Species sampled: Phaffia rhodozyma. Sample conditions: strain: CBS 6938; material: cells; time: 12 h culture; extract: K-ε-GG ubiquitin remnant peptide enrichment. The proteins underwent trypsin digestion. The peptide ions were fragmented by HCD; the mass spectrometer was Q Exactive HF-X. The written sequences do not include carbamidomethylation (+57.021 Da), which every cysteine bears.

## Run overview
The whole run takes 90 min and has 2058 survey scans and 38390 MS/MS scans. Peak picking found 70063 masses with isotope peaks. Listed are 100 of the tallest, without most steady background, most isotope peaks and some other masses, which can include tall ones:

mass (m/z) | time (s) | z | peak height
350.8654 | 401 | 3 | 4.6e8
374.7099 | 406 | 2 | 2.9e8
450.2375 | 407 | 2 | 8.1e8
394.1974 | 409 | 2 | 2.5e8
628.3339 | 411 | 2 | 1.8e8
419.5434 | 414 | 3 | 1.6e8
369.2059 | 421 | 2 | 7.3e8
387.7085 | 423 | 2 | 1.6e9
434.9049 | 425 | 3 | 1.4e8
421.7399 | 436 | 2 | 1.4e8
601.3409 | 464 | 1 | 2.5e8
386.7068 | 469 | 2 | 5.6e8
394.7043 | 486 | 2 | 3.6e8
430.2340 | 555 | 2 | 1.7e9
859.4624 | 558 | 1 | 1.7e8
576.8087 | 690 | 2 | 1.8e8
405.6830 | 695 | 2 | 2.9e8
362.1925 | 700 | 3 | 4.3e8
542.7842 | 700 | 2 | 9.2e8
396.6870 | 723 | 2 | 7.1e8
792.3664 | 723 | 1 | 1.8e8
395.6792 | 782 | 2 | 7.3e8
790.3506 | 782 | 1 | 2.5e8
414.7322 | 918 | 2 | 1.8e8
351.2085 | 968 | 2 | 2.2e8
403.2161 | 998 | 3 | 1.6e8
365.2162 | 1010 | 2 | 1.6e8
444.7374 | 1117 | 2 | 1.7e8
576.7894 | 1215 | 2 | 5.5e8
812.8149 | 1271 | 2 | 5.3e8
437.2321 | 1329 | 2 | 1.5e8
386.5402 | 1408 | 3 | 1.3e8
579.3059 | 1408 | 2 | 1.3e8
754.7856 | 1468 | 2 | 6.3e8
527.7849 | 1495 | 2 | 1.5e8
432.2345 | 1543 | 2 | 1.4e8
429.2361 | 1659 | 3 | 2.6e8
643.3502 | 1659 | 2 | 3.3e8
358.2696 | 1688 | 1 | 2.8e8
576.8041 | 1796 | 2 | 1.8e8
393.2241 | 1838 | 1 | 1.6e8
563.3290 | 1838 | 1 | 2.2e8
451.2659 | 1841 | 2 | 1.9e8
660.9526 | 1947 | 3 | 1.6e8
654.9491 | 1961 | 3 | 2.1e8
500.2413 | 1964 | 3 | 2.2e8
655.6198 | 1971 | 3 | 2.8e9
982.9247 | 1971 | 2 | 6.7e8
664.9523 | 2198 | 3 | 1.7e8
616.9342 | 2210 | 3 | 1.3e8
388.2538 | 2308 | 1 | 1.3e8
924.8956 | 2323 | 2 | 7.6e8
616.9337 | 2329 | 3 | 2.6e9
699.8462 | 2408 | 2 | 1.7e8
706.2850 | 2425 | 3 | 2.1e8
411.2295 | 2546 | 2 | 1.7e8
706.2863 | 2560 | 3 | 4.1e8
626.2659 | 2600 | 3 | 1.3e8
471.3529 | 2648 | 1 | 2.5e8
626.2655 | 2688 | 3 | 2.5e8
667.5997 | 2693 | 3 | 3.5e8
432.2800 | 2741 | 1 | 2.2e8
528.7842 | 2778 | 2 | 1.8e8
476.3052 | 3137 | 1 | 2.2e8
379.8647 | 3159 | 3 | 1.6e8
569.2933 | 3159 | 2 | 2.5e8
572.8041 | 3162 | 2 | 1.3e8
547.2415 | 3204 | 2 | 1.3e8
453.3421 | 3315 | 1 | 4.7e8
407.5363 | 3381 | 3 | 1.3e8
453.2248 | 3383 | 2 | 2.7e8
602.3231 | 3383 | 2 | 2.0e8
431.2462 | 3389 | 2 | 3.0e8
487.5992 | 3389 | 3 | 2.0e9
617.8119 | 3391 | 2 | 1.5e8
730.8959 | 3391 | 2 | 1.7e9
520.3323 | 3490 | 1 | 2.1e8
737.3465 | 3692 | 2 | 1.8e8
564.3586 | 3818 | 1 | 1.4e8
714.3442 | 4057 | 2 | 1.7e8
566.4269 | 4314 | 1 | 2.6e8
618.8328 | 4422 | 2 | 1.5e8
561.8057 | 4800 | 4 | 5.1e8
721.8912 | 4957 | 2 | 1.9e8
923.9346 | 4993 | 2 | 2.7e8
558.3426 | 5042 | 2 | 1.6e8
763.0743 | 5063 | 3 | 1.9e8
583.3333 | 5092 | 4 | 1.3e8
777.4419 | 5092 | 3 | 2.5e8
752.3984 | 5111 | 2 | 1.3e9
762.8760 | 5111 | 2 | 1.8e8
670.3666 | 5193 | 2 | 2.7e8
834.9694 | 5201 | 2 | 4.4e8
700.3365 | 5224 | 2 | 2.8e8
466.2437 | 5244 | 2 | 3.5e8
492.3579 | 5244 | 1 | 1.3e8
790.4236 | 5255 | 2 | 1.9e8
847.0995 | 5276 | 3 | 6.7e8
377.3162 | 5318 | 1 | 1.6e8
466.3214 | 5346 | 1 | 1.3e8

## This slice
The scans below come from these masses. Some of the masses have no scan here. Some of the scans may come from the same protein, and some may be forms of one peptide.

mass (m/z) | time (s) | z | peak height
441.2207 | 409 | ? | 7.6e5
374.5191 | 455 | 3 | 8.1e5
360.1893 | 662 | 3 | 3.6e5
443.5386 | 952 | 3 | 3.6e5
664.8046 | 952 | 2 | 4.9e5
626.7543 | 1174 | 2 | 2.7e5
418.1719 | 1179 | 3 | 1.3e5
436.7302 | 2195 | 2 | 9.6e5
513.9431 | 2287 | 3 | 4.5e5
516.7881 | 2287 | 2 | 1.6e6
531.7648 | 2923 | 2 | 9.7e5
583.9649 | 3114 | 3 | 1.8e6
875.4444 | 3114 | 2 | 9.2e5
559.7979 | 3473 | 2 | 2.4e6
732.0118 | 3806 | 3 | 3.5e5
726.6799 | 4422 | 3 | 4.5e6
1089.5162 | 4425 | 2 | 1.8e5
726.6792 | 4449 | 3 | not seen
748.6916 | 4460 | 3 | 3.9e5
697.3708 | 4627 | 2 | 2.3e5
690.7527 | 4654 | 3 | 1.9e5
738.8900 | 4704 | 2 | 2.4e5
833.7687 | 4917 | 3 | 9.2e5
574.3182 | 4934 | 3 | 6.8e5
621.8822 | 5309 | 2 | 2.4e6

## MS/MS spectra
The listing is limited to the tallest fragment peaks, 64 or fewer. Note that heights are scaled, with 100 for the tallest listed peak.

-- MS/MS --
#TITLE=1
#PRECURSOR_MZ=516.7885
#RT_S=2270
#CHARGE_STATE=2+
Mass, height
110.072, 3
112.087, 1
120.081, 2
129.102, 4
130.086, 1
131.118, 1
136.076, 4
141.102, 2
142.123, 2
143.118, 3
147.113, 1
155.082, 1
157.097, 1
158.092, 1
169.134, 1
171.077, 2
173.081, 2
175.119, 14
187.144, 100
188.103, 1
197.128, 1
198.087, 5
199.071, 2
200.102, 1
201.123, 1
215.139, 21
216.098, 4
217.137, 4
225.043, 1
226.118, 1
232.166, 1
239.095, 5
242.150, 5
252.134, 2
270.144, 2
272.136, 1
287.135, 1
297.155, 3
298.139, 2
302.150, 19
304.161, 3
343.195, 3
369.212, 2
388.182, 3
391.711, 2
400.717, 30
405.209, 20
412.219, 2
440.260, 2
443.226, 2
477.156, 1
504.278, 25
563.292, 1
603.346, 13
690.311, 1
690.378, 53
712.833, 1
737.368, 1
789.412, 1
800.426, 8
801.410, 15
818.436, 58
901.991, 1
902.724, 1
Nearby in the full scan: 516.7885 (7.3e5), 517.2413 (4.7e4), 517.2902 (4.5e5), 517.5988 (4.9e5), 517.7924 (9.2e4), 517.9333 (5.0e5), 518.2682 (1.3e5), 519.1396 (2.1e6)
Top hit: TLQSVVTER
ID confidence: very strong, 99%
Alternative assignments: n/a
Protein: Stomatin family protein (A0A0F7SGR3, Phaffia rhodozyma)
Matched peaks: Imm-R-NH3 (112.09) | y1-NH3 (158.09) | y1 (175.12) | a2 (187.14) | QS-CO internal (188.10) | b2-H2O (197.13) | QS-H2O internal (198.09) | VT internal (201.12) | b2 (215.14) | QS internal (216.10) | LQ internal (242.15) | y2-NH3 (287.14) | y2 (304.16) | b3 (343.20) | y3-NH3 (388.18) | y7-H2O²⁺ (400.72) | y3 (405.21) | b4-H2O (412.22) | y4 (504.28) | y5 (603.35) | y6 (690.38) | y7-H2O (800.43) | y7-NH3 (801.41) | y7 (818.44)

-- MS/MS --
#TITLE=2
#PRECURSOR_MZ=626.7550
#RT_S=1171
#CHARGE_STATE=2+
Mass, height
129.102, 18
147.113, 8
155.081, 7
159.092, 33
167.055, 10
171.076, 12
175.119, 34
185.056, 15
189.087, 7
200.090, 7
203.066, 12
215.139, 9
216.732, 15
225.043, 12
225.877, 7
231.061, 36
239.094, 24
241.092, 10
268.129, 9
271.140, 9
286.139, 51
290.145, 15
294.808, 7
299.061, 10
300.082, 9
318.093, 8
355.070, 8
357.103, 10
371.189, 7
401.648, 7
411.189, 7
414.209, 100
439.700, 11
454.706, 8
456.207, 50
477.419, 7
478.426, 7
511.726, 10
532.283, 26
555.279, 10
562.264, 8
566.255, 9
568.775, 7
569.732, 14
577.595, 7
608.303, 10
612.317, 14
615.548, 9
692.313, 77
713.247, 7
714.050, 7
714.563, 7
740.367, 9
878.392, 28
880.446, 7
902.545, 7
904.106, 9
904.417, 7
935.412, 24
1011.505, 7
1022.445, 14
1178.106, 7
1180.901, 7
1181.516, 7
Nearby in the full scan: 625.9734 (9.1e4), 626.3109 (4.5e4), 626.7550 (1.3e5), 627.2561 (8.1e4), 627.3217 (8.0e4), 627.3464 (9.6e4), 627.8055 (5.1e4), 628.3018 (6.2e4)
Top hit: DDSGWCK[GG]DR
ID confidence: very strong, 99%
Alternative assignments: n/a
Protein: Tetraspanin/Peripherin (A0A0F7SK86, Phaffia rhodozyma)
Matched peaks: Imm-W (159.09) | y1 (175.12) | a2 (203.07) | b2 (231.06) | y2 (290.15) | b3-H2O (300.08) | b3 (318.09) | b4-H2O (357.10) | y5²⁺ (439.70) | y7²⁺ (511.73) | y3 (532.28) | y4 (692.31) | y5 (878.39) | y6 (935.41) | y7 (1022.45)

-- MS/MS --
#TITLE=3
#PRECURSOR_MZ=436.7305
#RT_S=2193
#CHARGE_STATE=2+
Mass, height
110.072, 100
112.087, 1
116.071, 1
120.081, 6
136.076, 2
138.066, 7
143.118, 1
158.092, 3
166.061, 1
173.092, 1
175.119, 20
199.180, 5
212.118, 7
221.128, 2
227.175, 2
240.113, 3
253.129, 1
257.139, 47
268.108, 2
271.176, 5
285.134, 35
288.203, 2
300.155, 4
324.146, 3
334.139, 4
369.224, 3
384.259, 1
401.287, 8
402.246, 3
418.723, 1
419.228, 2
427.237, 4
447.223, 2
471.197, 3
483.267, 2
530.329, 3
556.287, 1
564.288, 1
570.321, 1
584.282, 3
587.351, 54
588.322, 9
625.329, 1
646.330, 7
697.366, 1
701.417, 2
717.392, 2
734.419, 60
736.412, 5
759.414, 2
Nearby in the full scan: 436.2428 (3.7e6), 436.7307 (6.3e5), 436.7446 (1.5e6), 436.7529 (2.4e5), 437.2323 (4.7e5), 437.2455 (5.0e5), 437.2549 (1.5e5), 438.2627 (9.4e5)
Top hit: HFWGVAR
ID confidence: strong, 90%
Alternative assignments: n/a
Protein: Predicted ATPase (A0A0F7SWD5, Phaffia rhodozyma)
Matched peaks: Imm-H (110.07) | Imm-R-NH3 (112.09) | Imm-F (120.08) | y1-NH3 (158.09) | y1 (175.12) | a2 (257.14) | b2 (285.13) | y4 (402.25) | y5 (588.32)
Likely also present: HFGEILR [z=2] - y2 (288.20) | y3 (401.29) | b4 (471.20) | y4 (530.33) | b5 (584.28) | y5 (587.35) | b6 (697.37) | y6 (734.42)

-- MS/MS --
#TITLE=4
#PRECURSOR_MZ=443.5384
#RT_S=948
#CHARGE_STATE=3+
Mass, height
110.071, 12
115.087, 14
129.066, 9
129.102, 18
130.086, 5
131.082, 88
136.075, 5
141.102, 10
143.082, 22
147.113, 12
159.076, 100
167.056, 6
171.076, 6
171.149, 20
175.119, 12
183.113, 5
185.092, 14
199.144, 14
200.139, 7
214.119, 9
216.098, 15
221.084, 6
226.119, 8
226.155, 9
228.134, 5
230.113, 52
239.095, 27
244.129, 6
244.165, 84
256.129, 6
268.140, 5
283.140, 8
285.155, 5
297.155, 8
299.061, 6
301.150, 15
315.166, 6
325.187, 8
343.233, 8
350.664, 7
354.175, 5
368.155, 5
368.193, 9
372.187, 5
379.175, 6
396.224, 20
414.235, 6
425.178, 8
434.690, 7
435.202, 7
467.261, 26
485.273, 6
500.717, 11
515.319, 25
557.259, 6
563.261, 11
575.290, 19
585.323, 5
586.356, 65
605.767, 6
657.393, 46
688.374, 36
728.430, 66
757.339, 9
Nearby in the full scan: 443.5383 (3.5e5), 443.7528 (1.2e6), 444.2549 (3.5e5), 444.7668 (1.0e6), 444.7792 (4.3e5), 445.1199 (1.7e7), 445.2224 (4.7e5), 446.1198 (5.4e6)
Top hit: TNLNEGHQMER
ID confidence: strong, 90%
Alternative assignments: n/a
Protein: Tetraspanin/Peripherin (A0A0F7SK86, Phaffia rhodozyma)
Matched peaks: Imm-H (110.07) | y1 (175.12) | b2 (216.10) | y5²⁺ (350.66) | y6²⁺ (379.18) | y7-H2O²⁺ (434.69) | y3 (435.20) | y8²⁺ (500.72) | y9²⁺ (557.26) | y4 (563.26) | y10-NH3²⁺ (605.77) | y6 (757.34)
Likely also present: SAAAAATVPK [z=2] - y1 (147.11) | b2 (159.08) | b3 (230.11) | y2 (244.17) | b4 (301.15) | y3 (343.23) | b5 (372.19) | y5 (515.32) | y6 (586.36) | y7 (657.39) | y8 (728.43)

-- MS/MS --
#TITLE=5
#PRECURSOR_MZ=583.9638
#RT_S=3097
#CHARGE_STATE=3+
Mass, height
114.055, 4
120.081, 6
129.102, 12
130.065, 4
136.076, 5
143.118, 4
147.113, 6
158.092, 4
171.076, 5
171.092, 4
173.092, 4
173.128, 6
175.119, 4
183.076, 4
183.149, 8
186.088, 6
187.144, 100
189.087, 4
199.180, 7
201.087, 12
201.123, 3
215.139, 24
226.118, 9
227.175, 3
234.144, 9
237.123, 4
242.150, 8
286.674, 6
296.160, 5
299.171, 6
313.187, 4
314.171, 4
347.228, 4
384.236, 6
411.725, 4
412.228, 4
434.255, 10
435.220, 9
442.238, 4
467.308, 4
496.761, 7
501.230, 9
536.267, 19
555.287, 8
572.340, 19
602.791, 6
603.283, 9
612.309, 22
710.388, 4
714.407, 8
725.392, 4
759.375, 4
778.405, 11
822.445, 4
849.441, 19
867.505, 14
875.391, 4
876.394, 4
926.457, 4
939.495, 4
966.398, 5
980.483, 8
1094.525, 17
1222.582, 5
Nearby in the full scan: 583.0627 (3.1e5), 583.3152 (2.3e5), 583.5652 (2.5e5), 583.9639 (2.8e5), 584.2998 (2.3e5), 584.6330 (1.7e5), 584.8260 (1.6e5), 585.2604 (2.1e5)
Top hit: TLEALQNMAK[GG]TSNSK
ID confidence: very strong, 99%
Alternative assignments: n/a
Protein: Stomatin family protein (A0A0F7SGR3, Phaffia rhodozyma)
Matched peaks: y1-H2O (129.10) | y1 (147.11) | TS-H2O internal (171.08) | EA-CO internal (173.09) | EA-H2O internal (183.08) | a2 (187.14) | TS internal (189.09) | EA internal (201.09) | b2 (215.14) | y2 (234.14) | LQ internal (242.15) | LEA-H2O internal (296.16) | ALQ internal (313.19) | LEA internal (314.17) | y4 (435.22) | y5 (536.27) | y10-H2O²⁺ (602.79) | y10-NH3²⁺ (603.28) | y13-H2O²⁺ (759.38) | y6 (778.41) | y7 (849.44) | y8 (980.48) | y9 (1094.53) | y10 (1222.58)

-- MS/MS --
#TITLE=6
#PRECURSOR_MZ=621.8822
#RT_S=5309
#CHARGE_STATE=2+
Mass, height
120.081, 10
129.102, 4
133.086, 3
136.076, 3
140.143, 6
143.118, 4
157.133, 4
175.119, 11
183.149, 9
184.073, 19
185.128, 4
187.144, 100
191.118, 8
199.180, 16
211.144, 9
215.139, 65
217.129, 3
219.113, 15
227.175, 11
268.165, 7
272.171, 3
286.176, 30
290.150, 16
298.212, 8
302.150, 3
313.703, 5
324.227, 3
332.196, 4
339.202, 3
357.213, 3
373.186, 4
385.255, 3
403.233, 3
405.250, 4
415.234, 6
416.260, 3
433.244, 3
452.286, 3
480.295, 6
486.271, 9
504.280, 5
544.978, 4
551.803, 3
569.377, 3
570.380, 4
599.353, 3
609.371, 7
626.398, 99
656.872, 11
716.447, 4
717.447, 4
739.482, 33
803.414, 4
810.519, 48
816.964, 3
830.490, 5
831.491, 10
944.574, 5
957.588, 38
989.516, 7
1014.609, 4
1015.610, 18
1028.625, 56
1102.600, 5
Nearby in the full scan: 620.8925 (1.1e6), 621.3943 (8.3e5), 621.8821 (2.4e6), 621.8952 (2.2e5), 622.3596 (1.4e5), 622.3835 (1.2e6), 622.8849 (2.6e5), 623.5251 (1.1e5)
Top hit: TLAFALPILQR
ID confidence: very strong, 99%
Alternative assignments: n/a
Protein: Dead-domain-containing protein (A0A0F7SFA9, Phaffia rhodozyma)
Matched peaks: Imm-F (120.08) | LA-CO internal (157.13) | y1 (175.12) | LP-CO internal (183.15) | LA internal (185.13) | a2 (187.14) | AF-CO internal (191.12) | LP internal (211.14) | b2 (215.14) | AF internal (219.11) | b3-H2O (268.17) | b3 (286.18) | AFA internal (290.15) | y5²⁺ (313.70) | LPI internal (324.23) | LAF internal (332.20) | LAFA internal (403.23) | a4 (405.25) | b4-H2O (415.23) | y3 (416.26) | b4 (433.24) | PILQ internal (452.29) | b5-H2O (486.27) | b5 (504.28) | b6-H2O (599.35) | y5-NH3 (609.37) | y5 (626.40) | y6 (739.48) | y7 (810.52) | y8 (957.59) | y9 (1028.63)
Likely also present: LIAINFAILPR [z=2] - b2 (227.18) | y2 (272.17) | b3 (298.21) | y3 (385.26) | y5 (569.38) | y6 (716.45) | y7 (830.49) | y9 (1014.61)

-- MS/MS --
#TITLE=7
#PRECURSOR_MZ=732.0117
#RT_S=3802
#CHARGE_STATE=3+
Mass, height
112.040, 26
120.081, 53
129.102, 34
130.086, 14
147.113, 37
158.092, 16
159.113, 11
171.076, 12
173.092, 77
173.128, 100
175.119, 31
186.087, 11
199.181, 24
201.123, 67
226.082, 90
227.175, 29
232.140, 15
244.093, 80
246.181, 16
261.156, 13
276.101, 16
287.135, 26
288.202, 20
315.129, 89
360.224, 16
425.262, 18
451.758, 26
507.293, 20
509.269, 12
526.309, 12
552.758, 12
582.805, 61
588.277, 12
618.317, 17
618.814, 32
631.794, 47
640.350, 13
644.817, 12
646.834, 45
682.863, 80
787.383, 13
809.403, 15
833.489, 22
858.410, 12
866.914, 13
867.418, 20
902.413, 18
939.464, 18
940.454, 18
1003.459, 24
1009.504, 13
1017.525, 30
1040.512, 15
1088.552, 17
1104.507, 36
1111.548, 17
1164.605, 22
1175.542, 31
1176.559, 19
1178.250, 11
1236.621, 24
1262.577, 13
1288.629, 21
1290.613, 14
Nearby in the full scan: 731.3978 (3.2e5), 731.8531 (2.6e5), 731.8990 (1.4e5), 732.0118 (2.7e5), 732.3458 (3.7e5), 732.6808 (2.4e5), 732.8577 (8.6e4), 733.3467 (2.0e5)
Top hit: [Acetyl]-SNAFDSK[GG]LATTDM[Oxidation]NTHLR
ID confidence: very strong, 99%
Alternative assignments: n/a
Protein: Stomatin family protein (A0A0F7SGR3, Phaffia rhodozyma)
Matched peaks: Imm-F (120.08) | y1-NH3 (158.09) | y1 (175.12) | b2-H2O (226.08) | b2 (244.09) | a3 (287.14) | y2 (288.20) | b3 (315.13) | y3 (425.26) | y4 (526.31) | y9²⁺ (552.76) | y10²⁺ (588.28) | y5 (640.35) | y11²⁺ (644.82) | y6 (787.38) | y13²⁺ (809.40) | y14-NH3²⁺ (858.41) | y14²⁺ (866.91) | y14²⁺ isotope (867.42) | y7 (902.41) | y8-CH4SO (939.46) | y15²⁺ (940.45) | y8 (1003.46) | y9-CH4SO (1040.51) | y9 (1104.51) | y10-CH4SO (1111.55) | y10 (1175.54) | y11 (1288.63)

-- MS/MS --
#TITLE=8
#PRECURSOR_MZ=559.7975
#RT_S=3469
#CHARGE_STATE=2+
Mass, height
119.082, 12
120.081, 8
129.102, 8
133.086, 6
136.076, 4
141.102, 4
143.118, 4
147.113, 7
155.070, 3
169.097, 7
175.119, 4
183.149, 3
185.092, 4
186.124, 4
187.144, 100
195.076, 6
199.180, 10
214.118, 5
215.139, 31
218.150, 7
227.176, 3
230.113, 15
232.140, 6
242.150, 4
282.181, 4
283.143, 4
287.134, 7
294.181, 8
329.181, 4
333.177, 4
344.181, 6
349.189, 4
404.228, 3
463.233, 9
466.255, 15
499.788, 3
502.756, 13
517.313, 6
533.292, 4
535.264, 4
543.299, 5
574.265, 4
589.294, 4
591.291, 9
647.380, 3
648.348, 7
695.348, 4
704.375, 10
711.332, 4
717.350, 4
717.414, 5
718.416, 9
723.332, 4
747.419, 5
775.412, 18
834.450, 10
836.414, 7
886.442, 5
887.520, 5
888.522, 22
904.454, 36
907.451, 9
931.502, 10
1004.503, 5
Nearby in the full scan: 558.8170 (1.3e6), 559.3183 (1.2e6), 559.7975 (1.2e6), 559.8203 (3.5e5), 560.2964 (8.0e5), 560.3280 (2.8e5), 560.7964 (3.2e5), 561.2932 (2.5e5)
Against scan 5, this peptide measures about 631.29 Da lighter. The peaks in common include scan 5's b2 and y1. Shifted by that mass: scan 5's y7 to 218.15 (y2 here), y8 to 349.19 (y3 here), y9 to 463.23 (y4 here), y10 to 591.29 (y5 here).
Top hit: TLEALQNMAK
ID confidence: very strong, 99%
Alternative assignments: n/a
Protein: Stomatin family protein (A0A0F7SGR3, Phaffia rhodozyma)
Matched peaks: y1-H2O (129.10) | y1 (147.11) | a2 (187.14) | b2 (215.14) | y2 (218.15) | LQ internal (242.15) | b3 (344.18) | y3 (349.19) | y4 (463.23) | y5-NH3 (574.27) | y5 (591.29) | y6 (704.38) | y7 (775.41) | y8-H2O (886.44) | y8 (904.45)
Likely also present: TQGIALSLGEK [z=2] - b2 (230.11) | b3 (287.13) | y3 (333.18) | y5 (533.29) | y7 (717.41) | y9 (887.52)

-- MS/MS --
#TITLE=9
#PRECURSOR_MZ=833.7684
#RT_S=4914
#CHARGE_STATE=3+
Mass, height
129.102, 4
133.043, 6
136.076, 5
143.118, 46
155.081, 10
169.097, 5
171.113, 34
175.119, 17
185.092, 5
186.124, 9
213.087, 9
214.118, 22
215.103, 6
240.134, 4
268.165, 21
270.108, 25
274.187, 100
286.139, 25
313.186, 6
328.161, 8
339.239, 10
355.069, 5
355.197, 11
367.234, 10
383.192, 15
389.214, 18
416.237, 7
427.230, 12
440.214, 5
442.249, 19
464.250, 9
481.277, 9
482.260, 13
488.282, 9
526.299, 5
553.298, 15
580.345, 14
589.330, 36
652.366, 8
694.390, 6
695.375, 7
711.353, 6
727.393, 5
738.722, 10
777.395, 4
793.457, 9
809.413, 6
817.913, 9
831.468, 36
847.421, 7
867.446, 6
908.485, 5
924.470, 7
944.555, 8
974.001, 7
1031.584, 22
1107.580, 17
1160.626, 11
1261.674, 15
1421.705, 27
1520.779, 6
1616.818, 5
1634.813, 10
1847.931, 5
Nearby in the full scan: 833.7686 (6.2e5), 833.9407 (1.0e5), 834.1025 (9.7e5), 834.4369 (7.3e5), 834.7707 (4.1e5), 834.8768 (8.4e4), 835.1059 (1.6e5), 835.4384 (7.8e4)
Top hit: AVDPGLVNVNVCTESIK[GG]TVDVR
ID confidence: very strong, 99%
Alternative assignments: n/a
Protein: Stomatin family protein (A0A0F7SGR3, Phaffia rhodozyma)
Matched peaks: Imm-C(cam) (133.04) | a2 (143.12) | PG internal (155.08) | b2 (171.11) | y1 (175.12) | DP-CO internal (185.09) | VN-CO internal (186.12) | DP internal (213.09) | VN internal (214.12) | VD internal (215.10) | PGL internal (268.17) | DPG internal (270.11) | y2 (274.19) | b3 (286.14) | VNV internal (313.19) | NVN internal (328.16) | a4 (355.20) | PGLV internal (367.23) | b4 (383.19) | y3 (389.21) | y6²⁺ (416.24) | VNVN internal (427.23) | b5 (440.21) | PGLVN internal (481.28) | y4 (488.28) | b6 (553.30) | PGLVNV internal (580.35) | y5 (589.33) | b7 (652.37) | y11²⁺ (711.35) | y19³⁺ (738.72) | y13²⁺ (817.91) | y6 (831.47) | y14²⁺ (867.45) | y15²⁺ (924.47) | y7 (944.56) | y16²⁺ (974.00) | y8 (1031.58) | y19²⁺ (1107.58) | y9 (1160.63) | y10 (1261.67) | y11 (1421.71) | y12 (1520.78) | y13-H2O (1616.82) | y13 (1634.81) | y15 (1847.93)

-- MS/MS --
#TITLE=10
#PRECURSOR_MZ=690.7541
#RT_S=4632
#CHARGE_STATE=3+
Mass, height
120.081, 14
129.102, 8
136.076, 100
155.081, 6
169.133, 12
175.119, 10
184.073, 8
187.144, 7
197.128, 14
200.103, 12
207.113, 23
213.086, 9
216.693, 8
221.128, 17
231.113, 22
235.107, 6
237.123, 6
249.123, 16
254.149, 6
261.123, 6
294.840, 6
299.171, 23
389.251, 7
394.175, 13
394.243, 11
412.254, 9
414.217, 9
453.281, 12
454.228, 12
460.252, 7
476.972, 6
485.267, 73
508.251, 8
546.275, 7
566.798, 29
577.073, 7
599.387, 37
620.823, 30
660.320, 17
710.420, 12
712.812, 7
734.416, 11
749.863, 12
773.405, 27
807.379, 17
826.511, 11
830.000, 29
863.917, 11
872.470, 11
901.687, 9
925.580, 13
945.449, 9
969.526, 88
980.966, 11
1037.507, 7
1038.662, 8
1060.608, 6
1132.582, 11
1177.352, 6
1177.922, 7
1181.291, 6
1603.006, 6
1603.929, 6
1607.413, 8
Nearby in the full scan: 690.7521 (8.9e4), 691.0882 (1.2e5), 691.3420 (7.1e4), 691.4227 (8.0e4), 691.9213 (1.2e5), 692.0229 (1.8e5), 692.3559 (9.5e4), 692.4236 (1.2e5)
Top hit: QAVIPPQQGLIVVQPLK[GG]K
ID confidence: strong, 85%
Alternative assignments: QAVIPPQQGLIVVQPLKK[GG] (very weak, 15%)
Protein: Stomatin family protein (A0A0F7SGR3, Phaffia rhodozyma)
Matched peaks, taking the likeliest candidate: y1-H2O (129.10) | b2 (200.10) | b3 (299.17) | y2 (389.25) | b4-H2O (394.24) | b4 (412.25) | y4 (599.39) | y5-NH3 (710.42) | b7 (734.42) | y6 (826.51) | y14²⁺ (830.00) | y7 (925.58) | y8 (1038.66)

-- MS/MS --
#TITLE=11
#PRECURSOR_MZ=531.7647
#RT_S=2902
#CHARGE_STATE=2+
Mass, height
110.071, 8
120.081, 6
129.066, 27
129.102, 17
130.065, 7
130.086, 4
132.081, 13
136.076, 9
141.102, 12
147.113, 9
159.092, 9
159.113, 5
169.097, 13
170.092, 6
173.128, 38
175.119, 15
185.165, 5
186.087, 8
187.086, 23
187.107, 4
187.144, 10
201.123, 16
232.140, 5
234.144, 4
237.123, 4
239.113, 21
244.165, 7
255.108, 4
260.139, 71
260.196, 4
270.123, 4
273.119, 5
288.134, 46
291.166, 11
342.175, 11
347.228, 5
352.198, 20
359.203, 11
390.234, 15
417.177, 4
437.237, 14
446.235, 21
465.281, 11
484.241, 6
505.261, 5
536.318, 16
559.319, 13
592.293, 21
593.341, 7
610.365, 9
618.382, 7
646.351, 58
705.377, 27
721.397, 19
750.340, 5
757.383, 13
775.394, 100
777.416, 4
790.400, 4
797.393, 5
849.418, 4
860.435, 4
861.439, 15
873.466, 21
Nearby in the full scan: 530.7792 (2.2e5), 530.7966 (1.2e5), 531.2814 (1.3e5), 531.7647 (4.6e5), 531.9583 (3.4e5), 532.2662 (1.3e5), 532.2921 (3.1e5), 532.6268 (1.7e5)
Top hit: TWESLSPSR
ID confidence: very strong, 99%
Alternative assignments: n/a
Protein: Predicted ATPase (A0A0F7SWD5, Phaffia rhodozyma)
Matched peaks: Imm-W (159.09) | SL-CO internal (173.13) | y1 (175.12) | SL internal (201.12) | a2 (260.14) | b2-H2O (270.12) | b2 (288.13) | y3-NH3 (342.18) | y3 (359.20) | b3 (417.18) | y4 (446.24) | y5 (559.32) | y6 (646.35) | y7-H2O (757.38) | y7 (775.39)
Likely also present: THILAGQPAISDVGSK [z=3] - y1 (147.11) | y2 (234.14) | b2 (239.11) | y3 (291.17) | b3 (352.20) | y4 (390.23) | b4 (465.28) | y5 (505.26) | b5 (536.32) | y6 (592.29) | b6 (593.34) | y7 (705.38) | b7 (721.40) | y9 (873.47)

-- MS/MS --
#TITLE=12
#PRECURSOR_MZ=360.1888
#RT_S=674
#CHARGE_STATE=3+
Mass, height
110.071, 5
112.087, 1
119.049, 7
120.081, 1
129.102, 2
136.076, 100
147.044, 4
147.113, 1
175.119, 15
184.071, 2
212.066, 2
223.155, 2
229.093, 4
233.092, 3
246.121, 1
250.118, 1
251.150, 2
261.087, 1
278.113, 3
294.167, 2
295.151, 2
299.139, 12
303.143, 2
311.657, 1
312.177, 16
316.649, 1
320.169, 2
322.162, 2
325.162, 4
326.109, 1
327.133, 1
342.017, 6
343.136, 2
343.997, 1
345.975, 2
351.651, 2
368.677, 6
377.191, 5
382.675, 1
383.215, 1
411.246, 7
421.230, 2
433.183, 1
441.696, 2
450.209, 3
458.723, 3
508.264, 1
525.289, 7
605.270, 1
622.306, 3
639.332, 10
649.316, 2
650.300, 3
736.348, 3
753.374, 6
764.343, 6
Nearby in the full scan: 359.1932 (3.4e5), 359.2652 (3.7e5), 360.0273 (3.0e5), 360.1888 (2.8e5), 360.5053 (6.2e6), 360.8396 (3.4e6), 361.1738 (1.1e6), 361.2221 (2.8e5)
Top hit: HIPGQYAHR
ID confidence: moderate, 80%
Alternative assignments: n/a
Protein: Tetraspanin/Peripherin (A0A0F7SK86, Phaffia rhodozyma), if the peptide is right
Matched peaks: Imm-H (110.07) | Imm-R-NH3 (112.09) | Imm-Y (136.08) | y1 (175.12) | a2 (223.16) | b2 (251.15) | y2-H2O (294.17) | y2-NH3 (295.15) | y2 (312.18) | y3 (383.22)

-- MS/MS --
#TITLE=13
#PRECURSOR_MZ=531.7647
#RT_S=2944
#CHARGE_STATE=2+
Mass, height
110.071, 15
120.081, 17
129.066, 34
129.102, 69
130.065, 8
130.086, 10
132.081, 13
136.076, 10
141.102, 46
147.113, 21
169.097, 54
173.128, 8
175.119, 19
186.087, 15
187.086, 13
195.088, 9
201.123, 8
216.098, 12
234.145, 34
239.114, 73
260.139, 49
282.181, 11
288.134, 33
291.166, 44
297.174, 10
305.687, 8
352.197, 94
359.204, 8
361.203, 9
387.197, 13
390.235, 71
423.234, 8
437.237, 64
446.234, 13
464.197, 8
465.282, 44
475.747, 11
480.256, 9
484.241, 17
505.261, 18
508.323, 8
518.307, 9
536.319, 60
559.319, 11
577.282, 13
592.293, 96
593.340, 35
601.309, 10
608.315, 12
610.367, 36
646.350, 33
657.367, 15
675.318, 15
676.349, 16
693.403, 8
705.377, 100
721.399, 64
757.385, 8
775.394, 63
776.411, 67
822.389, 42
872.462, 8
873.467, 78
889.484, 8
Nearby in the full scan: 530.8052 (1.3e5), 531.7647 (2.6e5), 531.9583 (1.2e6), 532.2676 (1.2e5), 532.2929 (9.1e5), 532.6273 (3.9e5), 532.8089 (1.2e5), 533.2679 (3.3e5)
The same precursor as scan 11. Shared peaks include scan 11's b2, y1, y3, y4, y5, y6 and y7.
Top hit: TWESLSPSR
ID confidence: strong, 90%
Alternative assignments: n/a
Protein: Predicted ATPase (A0A0F7SWD5, Phaffia rhodozyma)
Matched peaks: y1 (175.12) | a2 (260.14) | b2 (288.13) | y3 (359.20) | y4 (446.23) | y5 (559.32) | y6 (646.35) | y7-H2O (757.39) | y7 (775.39)

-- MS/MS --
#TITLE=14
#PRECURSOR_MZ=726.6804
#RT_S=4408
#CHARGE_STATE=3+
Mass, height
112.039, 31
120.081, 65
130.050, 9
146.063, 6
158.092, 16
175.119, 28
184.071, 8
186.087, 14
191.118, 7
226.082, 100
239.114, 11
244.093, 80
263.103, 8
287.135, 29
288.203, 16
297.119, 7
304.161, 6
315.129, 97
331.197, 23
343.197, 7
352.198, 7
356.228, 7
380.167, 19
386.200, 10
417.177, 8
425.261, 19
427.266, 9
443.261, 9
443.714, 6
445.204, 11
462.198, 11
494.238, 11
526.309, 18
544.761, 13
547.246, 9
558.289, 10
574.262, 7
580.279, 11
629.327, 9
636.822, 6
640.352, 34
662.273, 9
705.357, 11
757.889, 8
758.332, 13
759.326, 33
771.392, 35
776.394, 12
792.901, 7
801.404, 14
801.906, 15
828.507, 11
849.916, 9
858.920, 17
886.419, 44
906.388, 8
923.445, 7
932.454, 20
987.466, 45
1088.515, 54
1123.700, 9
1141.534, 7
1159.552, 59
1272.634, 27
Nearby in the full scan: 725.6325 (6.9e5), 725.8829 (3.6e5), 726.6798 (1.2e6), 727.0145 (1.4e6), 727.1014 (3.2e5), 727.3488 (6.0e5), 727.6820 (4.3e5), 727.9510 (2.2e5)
Compared with scan 7, the neutral mass is about 15.99 Da lighter. Recurring here: scan 7's b2, b3, y1, y2, y3, y4 and y5. Shifted by that mass, divided by the ion's charge: that scan's y6 to 771.39, y7 to 886.42, y8 to 987.47, y9 to 1088.52, y9²⁺ to 544.76.
Top hit: [Acetyl]-SNAFDSK[GG]LATTDMNTHLR
ID confidence: very strong, 99%
Alternative assignments: n/a
Protein: Stomatin family protein (A0A0F7SGR3, Phaffia rhodozyma)
Matched peaks: Imm-F (120.08) | b1 (130.05) | y1-NH3 (158.09) | y1 (175.12) | NA internal (186.09) | b2-H2O (226.08) | TH internal (239.11) | b2 (244.09) | FD internal (263.10) | a3 (287.14) | y2 (288.20) | b3-H2O (297.12) | b3 (315.13) | THL internal (352.20) | K[GG]L internal (356.23) | y6²⁺ (386.20) | y3 (425.26) | K[GG]LA internal (427.27) | SK[GG]L internal (443.26) | y7²⁺ (443.71) | DSK[GG] internal (445.20) | b4 (462.20) | y8²⁺ (494.24) | y4 (526.31) | y9²⁺ (544.76) | DSK[GG]L internal (558.29) | y10²⁺ (580.28) | y11²⁺ (636.82) | y5 (640.35) | y12²⁺ (757.89) | y6 (771.39) | y13²⁺ (801.40) | y13²⁺ isotope (801.91) | y14-H2O²⁺ (849.92) | y14²⁺ (858.92) | y7 (886.42) | b7 (906.39) | y15-H2O²⁺ (923.45) | y15²⁺ (932.45) | y8 (987.47) | y9 (1088.52) | y10-H2O (1141.53) | y10 (1159.55) | y11 (1272.63)

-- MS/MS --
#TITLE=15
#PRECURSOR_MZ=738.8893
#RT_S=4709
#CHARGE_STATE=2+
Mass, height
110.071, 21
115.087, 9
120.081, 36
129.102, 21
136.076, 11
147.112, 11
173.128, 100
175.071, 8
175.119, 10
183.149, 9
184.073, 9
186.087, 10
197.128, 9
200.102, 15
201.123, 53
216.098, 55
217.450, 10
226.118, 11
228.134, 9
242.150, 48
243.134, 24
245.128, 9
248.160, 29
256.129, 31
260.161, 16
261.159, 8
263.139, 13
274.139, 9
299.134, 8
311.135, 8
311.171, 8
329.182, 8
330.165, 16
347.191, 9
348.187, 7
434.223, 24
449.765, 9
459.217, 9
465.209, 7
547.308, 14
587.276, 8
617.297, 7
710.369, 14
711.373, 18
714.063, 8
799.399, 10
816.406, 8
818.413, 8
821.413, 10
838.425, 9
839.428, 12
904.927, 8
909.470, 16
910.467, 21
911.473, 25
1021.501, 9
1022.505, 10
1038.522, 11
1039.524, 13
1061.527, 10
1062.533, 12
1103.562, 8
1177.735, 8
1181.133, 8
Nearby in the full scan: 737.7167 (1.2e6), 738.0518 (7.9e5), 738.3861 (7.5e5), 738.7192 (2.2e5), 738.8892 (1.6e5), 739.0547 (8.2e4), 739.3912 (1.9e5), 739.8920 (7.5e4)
Top hit: SSVGQAGLLNTTSQI as its M+1 isotope
ID confidence: strong, 90%
Alternative assignments: n/a
Protein: Stomatin family protein (A0A0F7SGR3, Phaffia rhodozyma)
Matched peaks: b2 (175.07) | y2-H2O (242.15) | y2-NH3 (243.13) | b3-H2O (256.13) | y2 (260.16) | b3 (274.14) | y3-H2O (329.18) | y3-NH3 (330.17) | y3 (347.19) | b5 (459.22) | b7 (587.28) | b10-H2O (909.47) | b10-NH3 (910.47) | b10-NH3 isotope (911.47)

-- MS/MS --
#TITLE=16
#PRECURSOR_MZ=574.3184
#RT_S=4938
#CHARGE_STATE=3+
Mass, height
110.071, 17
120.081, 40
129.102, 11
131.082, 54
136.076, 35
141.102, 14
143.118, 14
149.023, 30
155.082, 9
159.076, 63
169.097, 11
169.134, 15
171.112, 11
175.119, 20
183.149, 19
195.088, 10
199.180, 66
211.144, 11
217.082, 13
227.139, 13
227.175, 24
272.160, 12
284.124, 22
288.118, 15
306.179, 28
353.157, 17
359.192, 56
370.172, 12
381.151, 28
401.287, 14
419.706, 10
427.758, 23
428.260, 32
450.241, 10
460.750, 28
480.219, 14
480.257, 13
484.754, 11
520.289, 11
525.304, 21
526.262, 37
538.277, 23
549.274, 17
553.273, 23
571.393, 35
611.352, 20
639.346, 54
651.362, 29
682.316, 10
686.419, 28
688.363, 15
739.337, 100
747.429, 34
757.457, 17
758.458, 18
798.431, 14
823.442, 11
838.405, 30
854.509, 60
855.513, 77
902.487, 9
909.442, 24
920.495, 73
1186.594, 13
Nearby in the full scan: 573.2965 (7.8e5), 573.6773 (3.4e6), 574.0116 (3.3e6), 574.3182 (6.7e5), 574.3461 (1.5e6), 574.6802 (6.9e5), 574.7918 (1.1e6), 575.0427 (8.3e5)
Top hit: PLSINYLPTK[GG]FSAR
ID confidence: very strong, 99%
Alternative assignments: n/a
Protein: Tetraspanin/Peripherin (A0A0F7SK86, Phaffia rhodozyma)
Matched peaks: Imm-F (120.08) | Imm-Y (136.08) | y1 (175.12) | a2 (183.15) | b2 (211.14) | y7²⁺ (460.75) | y4 (480.26) | b5 (525.30) | b6 (688.36) | y6 (823.44) | y7-H2O (902.49) | y7 (920.50)

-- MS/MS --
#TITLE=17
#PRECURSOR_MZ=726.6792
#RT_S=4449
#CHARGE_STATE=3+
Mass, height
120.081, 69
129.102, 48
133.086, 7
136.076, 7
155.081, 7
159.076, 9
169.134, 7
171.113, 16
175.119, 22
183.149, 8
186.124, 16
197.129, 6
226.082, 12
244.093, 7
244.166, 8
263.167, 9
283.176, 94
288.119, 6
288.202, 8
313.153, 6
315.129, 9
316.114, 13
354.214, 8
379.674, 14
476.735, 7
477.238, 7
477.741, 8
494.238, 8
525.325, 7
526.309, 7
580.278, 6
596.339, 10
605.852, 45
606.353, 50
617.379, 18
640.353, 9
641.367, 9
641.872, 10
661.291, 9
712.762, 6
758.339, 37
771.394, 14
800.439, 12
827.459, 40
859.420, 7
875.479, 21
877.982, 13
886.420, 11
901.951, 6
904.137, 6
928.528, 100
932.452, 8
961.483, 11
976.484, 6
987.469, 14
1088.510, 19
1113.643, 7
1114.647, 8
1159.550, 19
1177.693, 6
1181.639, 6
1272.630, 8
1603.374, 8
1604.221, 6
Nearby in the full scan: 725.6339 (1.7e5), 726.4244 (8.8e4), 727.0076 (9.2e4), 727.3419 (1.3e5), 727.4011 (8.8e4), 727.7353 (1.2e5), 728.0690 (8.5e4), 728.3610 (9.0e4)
The same precursor as scan 14. Shared peaks include that scan's y7, y8, y8²⁺, y9, y10, y10²⁺, y11 and y15²⁺.
Top hit: [Acetyl]-SNAFDSK[GG]LATTDMNTHLR
ID confidence: very strong, 99%
Alternative assignments: n/a
Protein: Stomatin family protein (A0A0F7SGR3, Phaffia rhodozyma)
Matched peaks: Imm-F (120.08) | y1 (175.12) | b2-H2O (226.08) | b2 (244.09) | y2 (288.20) | b3 (315.13) | y8²⁺ (494.24) | y4 (526.31) | y10²⁺ (580.28) | y5 (640.35) | y6 (771.39) | y7 (886.42) | y15²⁺ (932.45) | y8 (987.47) | y9 (1088.51) | y10 (1159.55) | y11 (1272.63)

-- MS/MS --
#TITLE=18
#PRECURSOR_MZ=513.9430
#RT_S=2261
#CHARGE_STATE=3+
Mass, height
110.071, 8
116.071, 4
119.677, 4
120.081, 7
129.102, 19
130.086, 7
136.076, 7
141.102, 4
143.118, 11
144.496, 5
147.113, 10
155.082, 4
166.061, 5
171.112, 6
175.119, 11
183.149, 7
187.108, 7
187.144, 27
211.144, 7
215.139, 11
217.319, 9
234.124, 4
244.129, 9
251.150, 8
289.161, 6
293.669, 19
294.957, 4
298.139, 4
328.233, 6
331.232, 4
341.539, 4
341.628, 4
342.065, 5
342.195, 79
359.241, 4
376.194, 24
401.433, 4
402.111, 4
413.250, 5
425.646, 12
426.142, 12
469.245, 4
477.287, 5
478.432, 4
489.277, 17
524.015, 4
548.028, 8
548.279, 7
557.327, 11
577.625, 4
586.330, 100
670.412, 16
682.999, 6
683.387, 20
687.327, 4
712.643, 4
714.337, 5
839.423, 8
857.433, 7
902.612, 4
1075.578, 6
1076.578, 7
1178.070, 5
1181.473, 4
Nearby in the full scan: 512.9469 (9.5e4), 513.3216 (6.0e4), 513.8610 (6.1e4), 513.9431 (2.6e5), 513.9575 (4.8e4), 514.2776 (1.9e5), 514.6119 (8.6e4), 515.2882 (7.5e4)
Top hit: LGK[GG]EVDTPPISGGR
ID confidence: very strong, 99%
Alternative assignments: n/a
Protein: Tetraspanin/Peripherin (A0A0F7SK86, Phaffia rhodozyma)
Matched peaks: a2 (143.12) | b2 (171.11) | y1 (175.12) | PI-CO internal (183.15) | PI internal (211.14) | y3 (289.16) | y6²⁺ (293.67) | y7²⁺ (342.20) | y4 (376.19) | b3 (413.25) | y5 (489.28) | y6 (586.33) | y7 (683.39) | b7-H2O (839.42) | b7 (857.43)

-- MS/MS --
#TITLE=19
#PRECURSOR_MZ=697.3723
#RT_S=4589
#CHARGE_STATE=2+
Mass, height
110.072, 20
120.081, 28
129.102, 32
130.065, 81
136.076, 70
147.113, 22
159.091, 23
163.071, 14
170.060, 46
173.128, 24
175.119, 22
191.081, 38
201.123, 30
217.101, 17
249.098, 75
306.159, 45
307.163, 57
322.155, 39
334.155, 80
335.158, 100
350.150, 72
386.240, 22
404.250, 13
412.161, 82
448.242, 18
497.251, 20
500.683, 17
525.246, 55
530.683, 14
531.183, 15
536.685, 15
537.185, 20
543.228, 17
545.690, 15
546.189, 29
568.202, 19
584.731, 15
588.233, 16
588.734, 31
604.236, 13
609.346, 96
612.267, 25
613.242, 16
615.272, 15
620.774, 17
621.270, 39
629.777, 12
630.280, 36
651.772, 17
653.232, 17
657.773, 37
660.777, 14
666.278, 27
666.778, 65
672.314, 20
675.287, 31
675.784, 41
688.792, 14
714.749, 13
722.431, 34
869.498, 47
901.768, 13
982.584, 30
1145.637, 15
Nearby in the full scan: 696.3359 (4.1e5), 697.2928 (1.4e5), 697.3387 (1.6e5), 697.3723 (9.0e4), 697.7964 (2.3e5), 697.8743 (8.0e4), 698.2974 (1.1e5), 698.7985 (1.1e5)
Top hit: [Gln->pyro-Glu]-QHYLFIPSHIR
ID confidence: very strong, 99%
Alternative assignments: n/a
Protein: Dead-domain-containing protein (A0A0F7SFA9, Phaffia rhodozyma)
Matched peaks: Imm-H (110.07) | Imm-F (120.08) | Imm-Y (136.08) | y1 (175.12) | b2 (249.10) | b3 (412.16) | a4 (497.25) | b4 (525.25) | y5 (609.35) | b5 (672.31) | y6 (722.43) | y7 (869.50) | y8 (982.58) | y9 (1145.64)

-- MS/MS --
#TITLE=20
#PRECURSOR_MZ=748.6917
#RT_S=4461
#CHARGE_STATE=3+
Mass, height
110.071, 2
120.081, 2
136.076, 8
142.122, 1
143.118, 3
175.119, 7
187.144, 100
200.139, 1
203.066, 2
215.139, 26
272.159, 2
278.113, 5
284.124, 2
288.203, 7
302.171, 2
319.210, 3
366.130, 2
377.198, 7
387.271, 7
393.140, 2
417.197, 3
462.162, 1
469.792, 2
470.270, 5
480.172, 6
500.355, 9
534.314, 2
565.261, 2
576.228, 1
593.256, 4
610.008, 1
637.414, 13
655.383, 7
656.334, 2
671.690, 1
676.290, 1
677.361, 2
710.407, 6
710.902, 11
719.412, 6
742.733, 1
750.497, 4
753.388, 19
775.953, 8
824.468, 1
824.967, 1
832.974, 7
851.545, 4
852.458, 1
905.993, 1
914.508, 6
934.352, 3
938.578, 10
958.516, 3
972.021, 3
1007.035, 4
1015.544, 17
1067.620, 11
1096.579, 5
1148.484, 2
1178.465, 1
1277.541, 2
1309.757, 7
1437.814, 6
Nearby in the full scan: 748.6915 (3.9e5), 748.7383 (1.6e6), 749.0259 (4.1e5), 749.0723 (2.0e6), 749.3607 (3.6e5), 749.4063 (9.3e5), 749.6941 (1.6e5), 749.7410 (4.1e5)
Top hit: TLGSFSESSHDPFVPGEPTPR
ID confidence: strong, 90%
Alternative assignments: n/a
Protein: Tetraspanin/Peripherin (A0A0F7SK86, Phaffia rhodozyma)
Matched peaks: Imm-H (110.07) | Imm-F (120.08) | y1 (175.12) | a2 (187.14) | b2 (215.14) | b3 (272.16) | PGE internal (284.12) | y7²⁺ (377.20) | y4 (470.27) | y6 (656.33) | y7 (753.39) | y8 (852.46) | y10 (1096.58) | b11 (1148.48)

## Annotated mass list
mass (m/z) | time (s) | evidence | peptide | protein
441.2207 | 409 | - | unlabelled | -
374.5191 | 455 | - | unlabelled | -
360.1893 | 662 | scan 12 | HIPGQYAHR (uncertain) | Tetraspanin/Peripherin (A0A0F7SK86), if the peptide is right
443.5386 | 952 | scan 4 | TNLNEGHQMER | Tetraspanin/Peripherin (A0A0F7SK86)
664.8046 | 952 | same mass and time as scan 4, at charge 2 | TNLNEGHQMER | Tetraspanin/Peripherin (A0A0F7SK86)
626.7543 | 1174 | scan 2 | DDSGWCK[GG]DR | Tetraspanin/Peripherin (A0A0F7SK86)
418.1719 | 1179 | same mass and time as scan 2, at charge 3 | DDSGWCK[GG]DR | Tetraspanin/Peripherin (A0A0F7SK86)
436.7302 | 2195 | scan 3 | HFWGVAR | Predicted ATPase (A0A0F7SWD5)
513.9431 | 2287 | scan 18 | LGK[GG]EVDTPPISGGR | Tetraspanin/Peripherin (A0A0F7SK86)
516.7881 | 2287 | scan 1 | TLQSVVTER | Stomatin family protein (A0A0F7SGR3)
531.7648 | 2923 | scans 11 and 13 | TWESLSPSR | Predicted ATPase (A0A0F7SWD5)
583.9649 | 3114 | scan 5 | TLEALQNMAK[GG]TSNSK | Stomatin family protein (A0A0F7SGR3)
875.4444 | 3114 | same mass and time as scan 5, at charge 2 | TLEALQNMAK[GG]TSNSK | Stomatin family protein (A0A0F7SGR3)
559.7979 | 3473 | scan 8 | TLEALQNMAK | Stomatin family protein (A0A0F7SGR3)
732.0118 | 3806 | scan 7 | [Acetyl]-SNAFDSK[GG]LATTDM[Oxidation]NTHLR | Stomatin family protein (A0A0F7SGR3)
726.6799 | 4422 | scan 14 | [Acetyl]-SNAFDSK[GG]LATTDMNTHLR | Stomatin family protein (A0A0F7SGR3)
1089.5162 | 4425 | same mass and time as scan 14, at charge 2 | [Acetyl]-SNAFDSK[GG]LATTDMNTHLR | Stomatin family protein (A0A0F7SGR3)
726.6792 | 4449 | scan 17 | [Acetyl]-SNAFDSK[GG]LATTDMNTHLR | Stomatin family protein (A0A0F7SGR3)
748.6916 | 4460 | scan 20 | TLGSFSESSHDPFVPGEPTPR | Tetraspanin/Peripherin (A0A0F7SK86)
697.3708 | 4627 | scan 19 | [Gln->pyro-Glu]-QHYLFIPSHIR | Dead-domain-containing protein (A0A0F7SFA9)
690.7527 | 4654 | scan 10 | QAVIPPQQGLIVVQPLK[GG]K (site uncertain) | Stomatin family protein (A0A0F7SGR3)
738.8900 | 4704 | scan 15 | SSVGQAGLLNTTSQI as its M+1 isotope | Stomatin family protein (A0A0F7SGR3)
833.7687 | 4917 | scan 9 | AVDPGLVNVNVCTESIK[GG]TVDVR | Stomatin family protein (A0A0F7SGR3)
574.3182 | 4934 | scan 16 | PLSINYLPTK[GG]FSAR | Tetraspanin/Peripherin (A0A0F7SK86)
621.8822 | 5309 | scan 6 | TLAFALPILQR | Dead-domain-containing protein (A0A0F7SFA9)

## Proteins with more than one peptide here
- Scans 1, 5, 7, 8, 9, 10, 14, 15 and 17: 7 peptides of Stomatin family protein (A0A0F7SGR3, Phaffia rhodozyma). These scans cover residues 2-19, 47-64, 131-152, 214-222, 306-320 and 371-385 of its 385 residues.
- Scans 2, 4, 16, 18 and 20: 5 peptides of Tetraspanin/Peripherin (A0A0F7SK86, Phaffia rhodozyma). These scans cover residues 93-113, 141-154 and 489-522 of its 523 residues. Scan 12 may belong here too.
- Scans 3, 11 and 13: 2 peptides of Predicted ATPase (A0A0F7SWD5, Phaffia rhodozyma). These scans cover residues 605-613 and 704-710 of its 726 residues.
- Scans 6 and 19: 2 peptides of Dead-domain-containing protein (A0A0F7SFA9, Phaffia rhodozyma). These scans cover residues 208-218 and 378-388 of its 628 residues.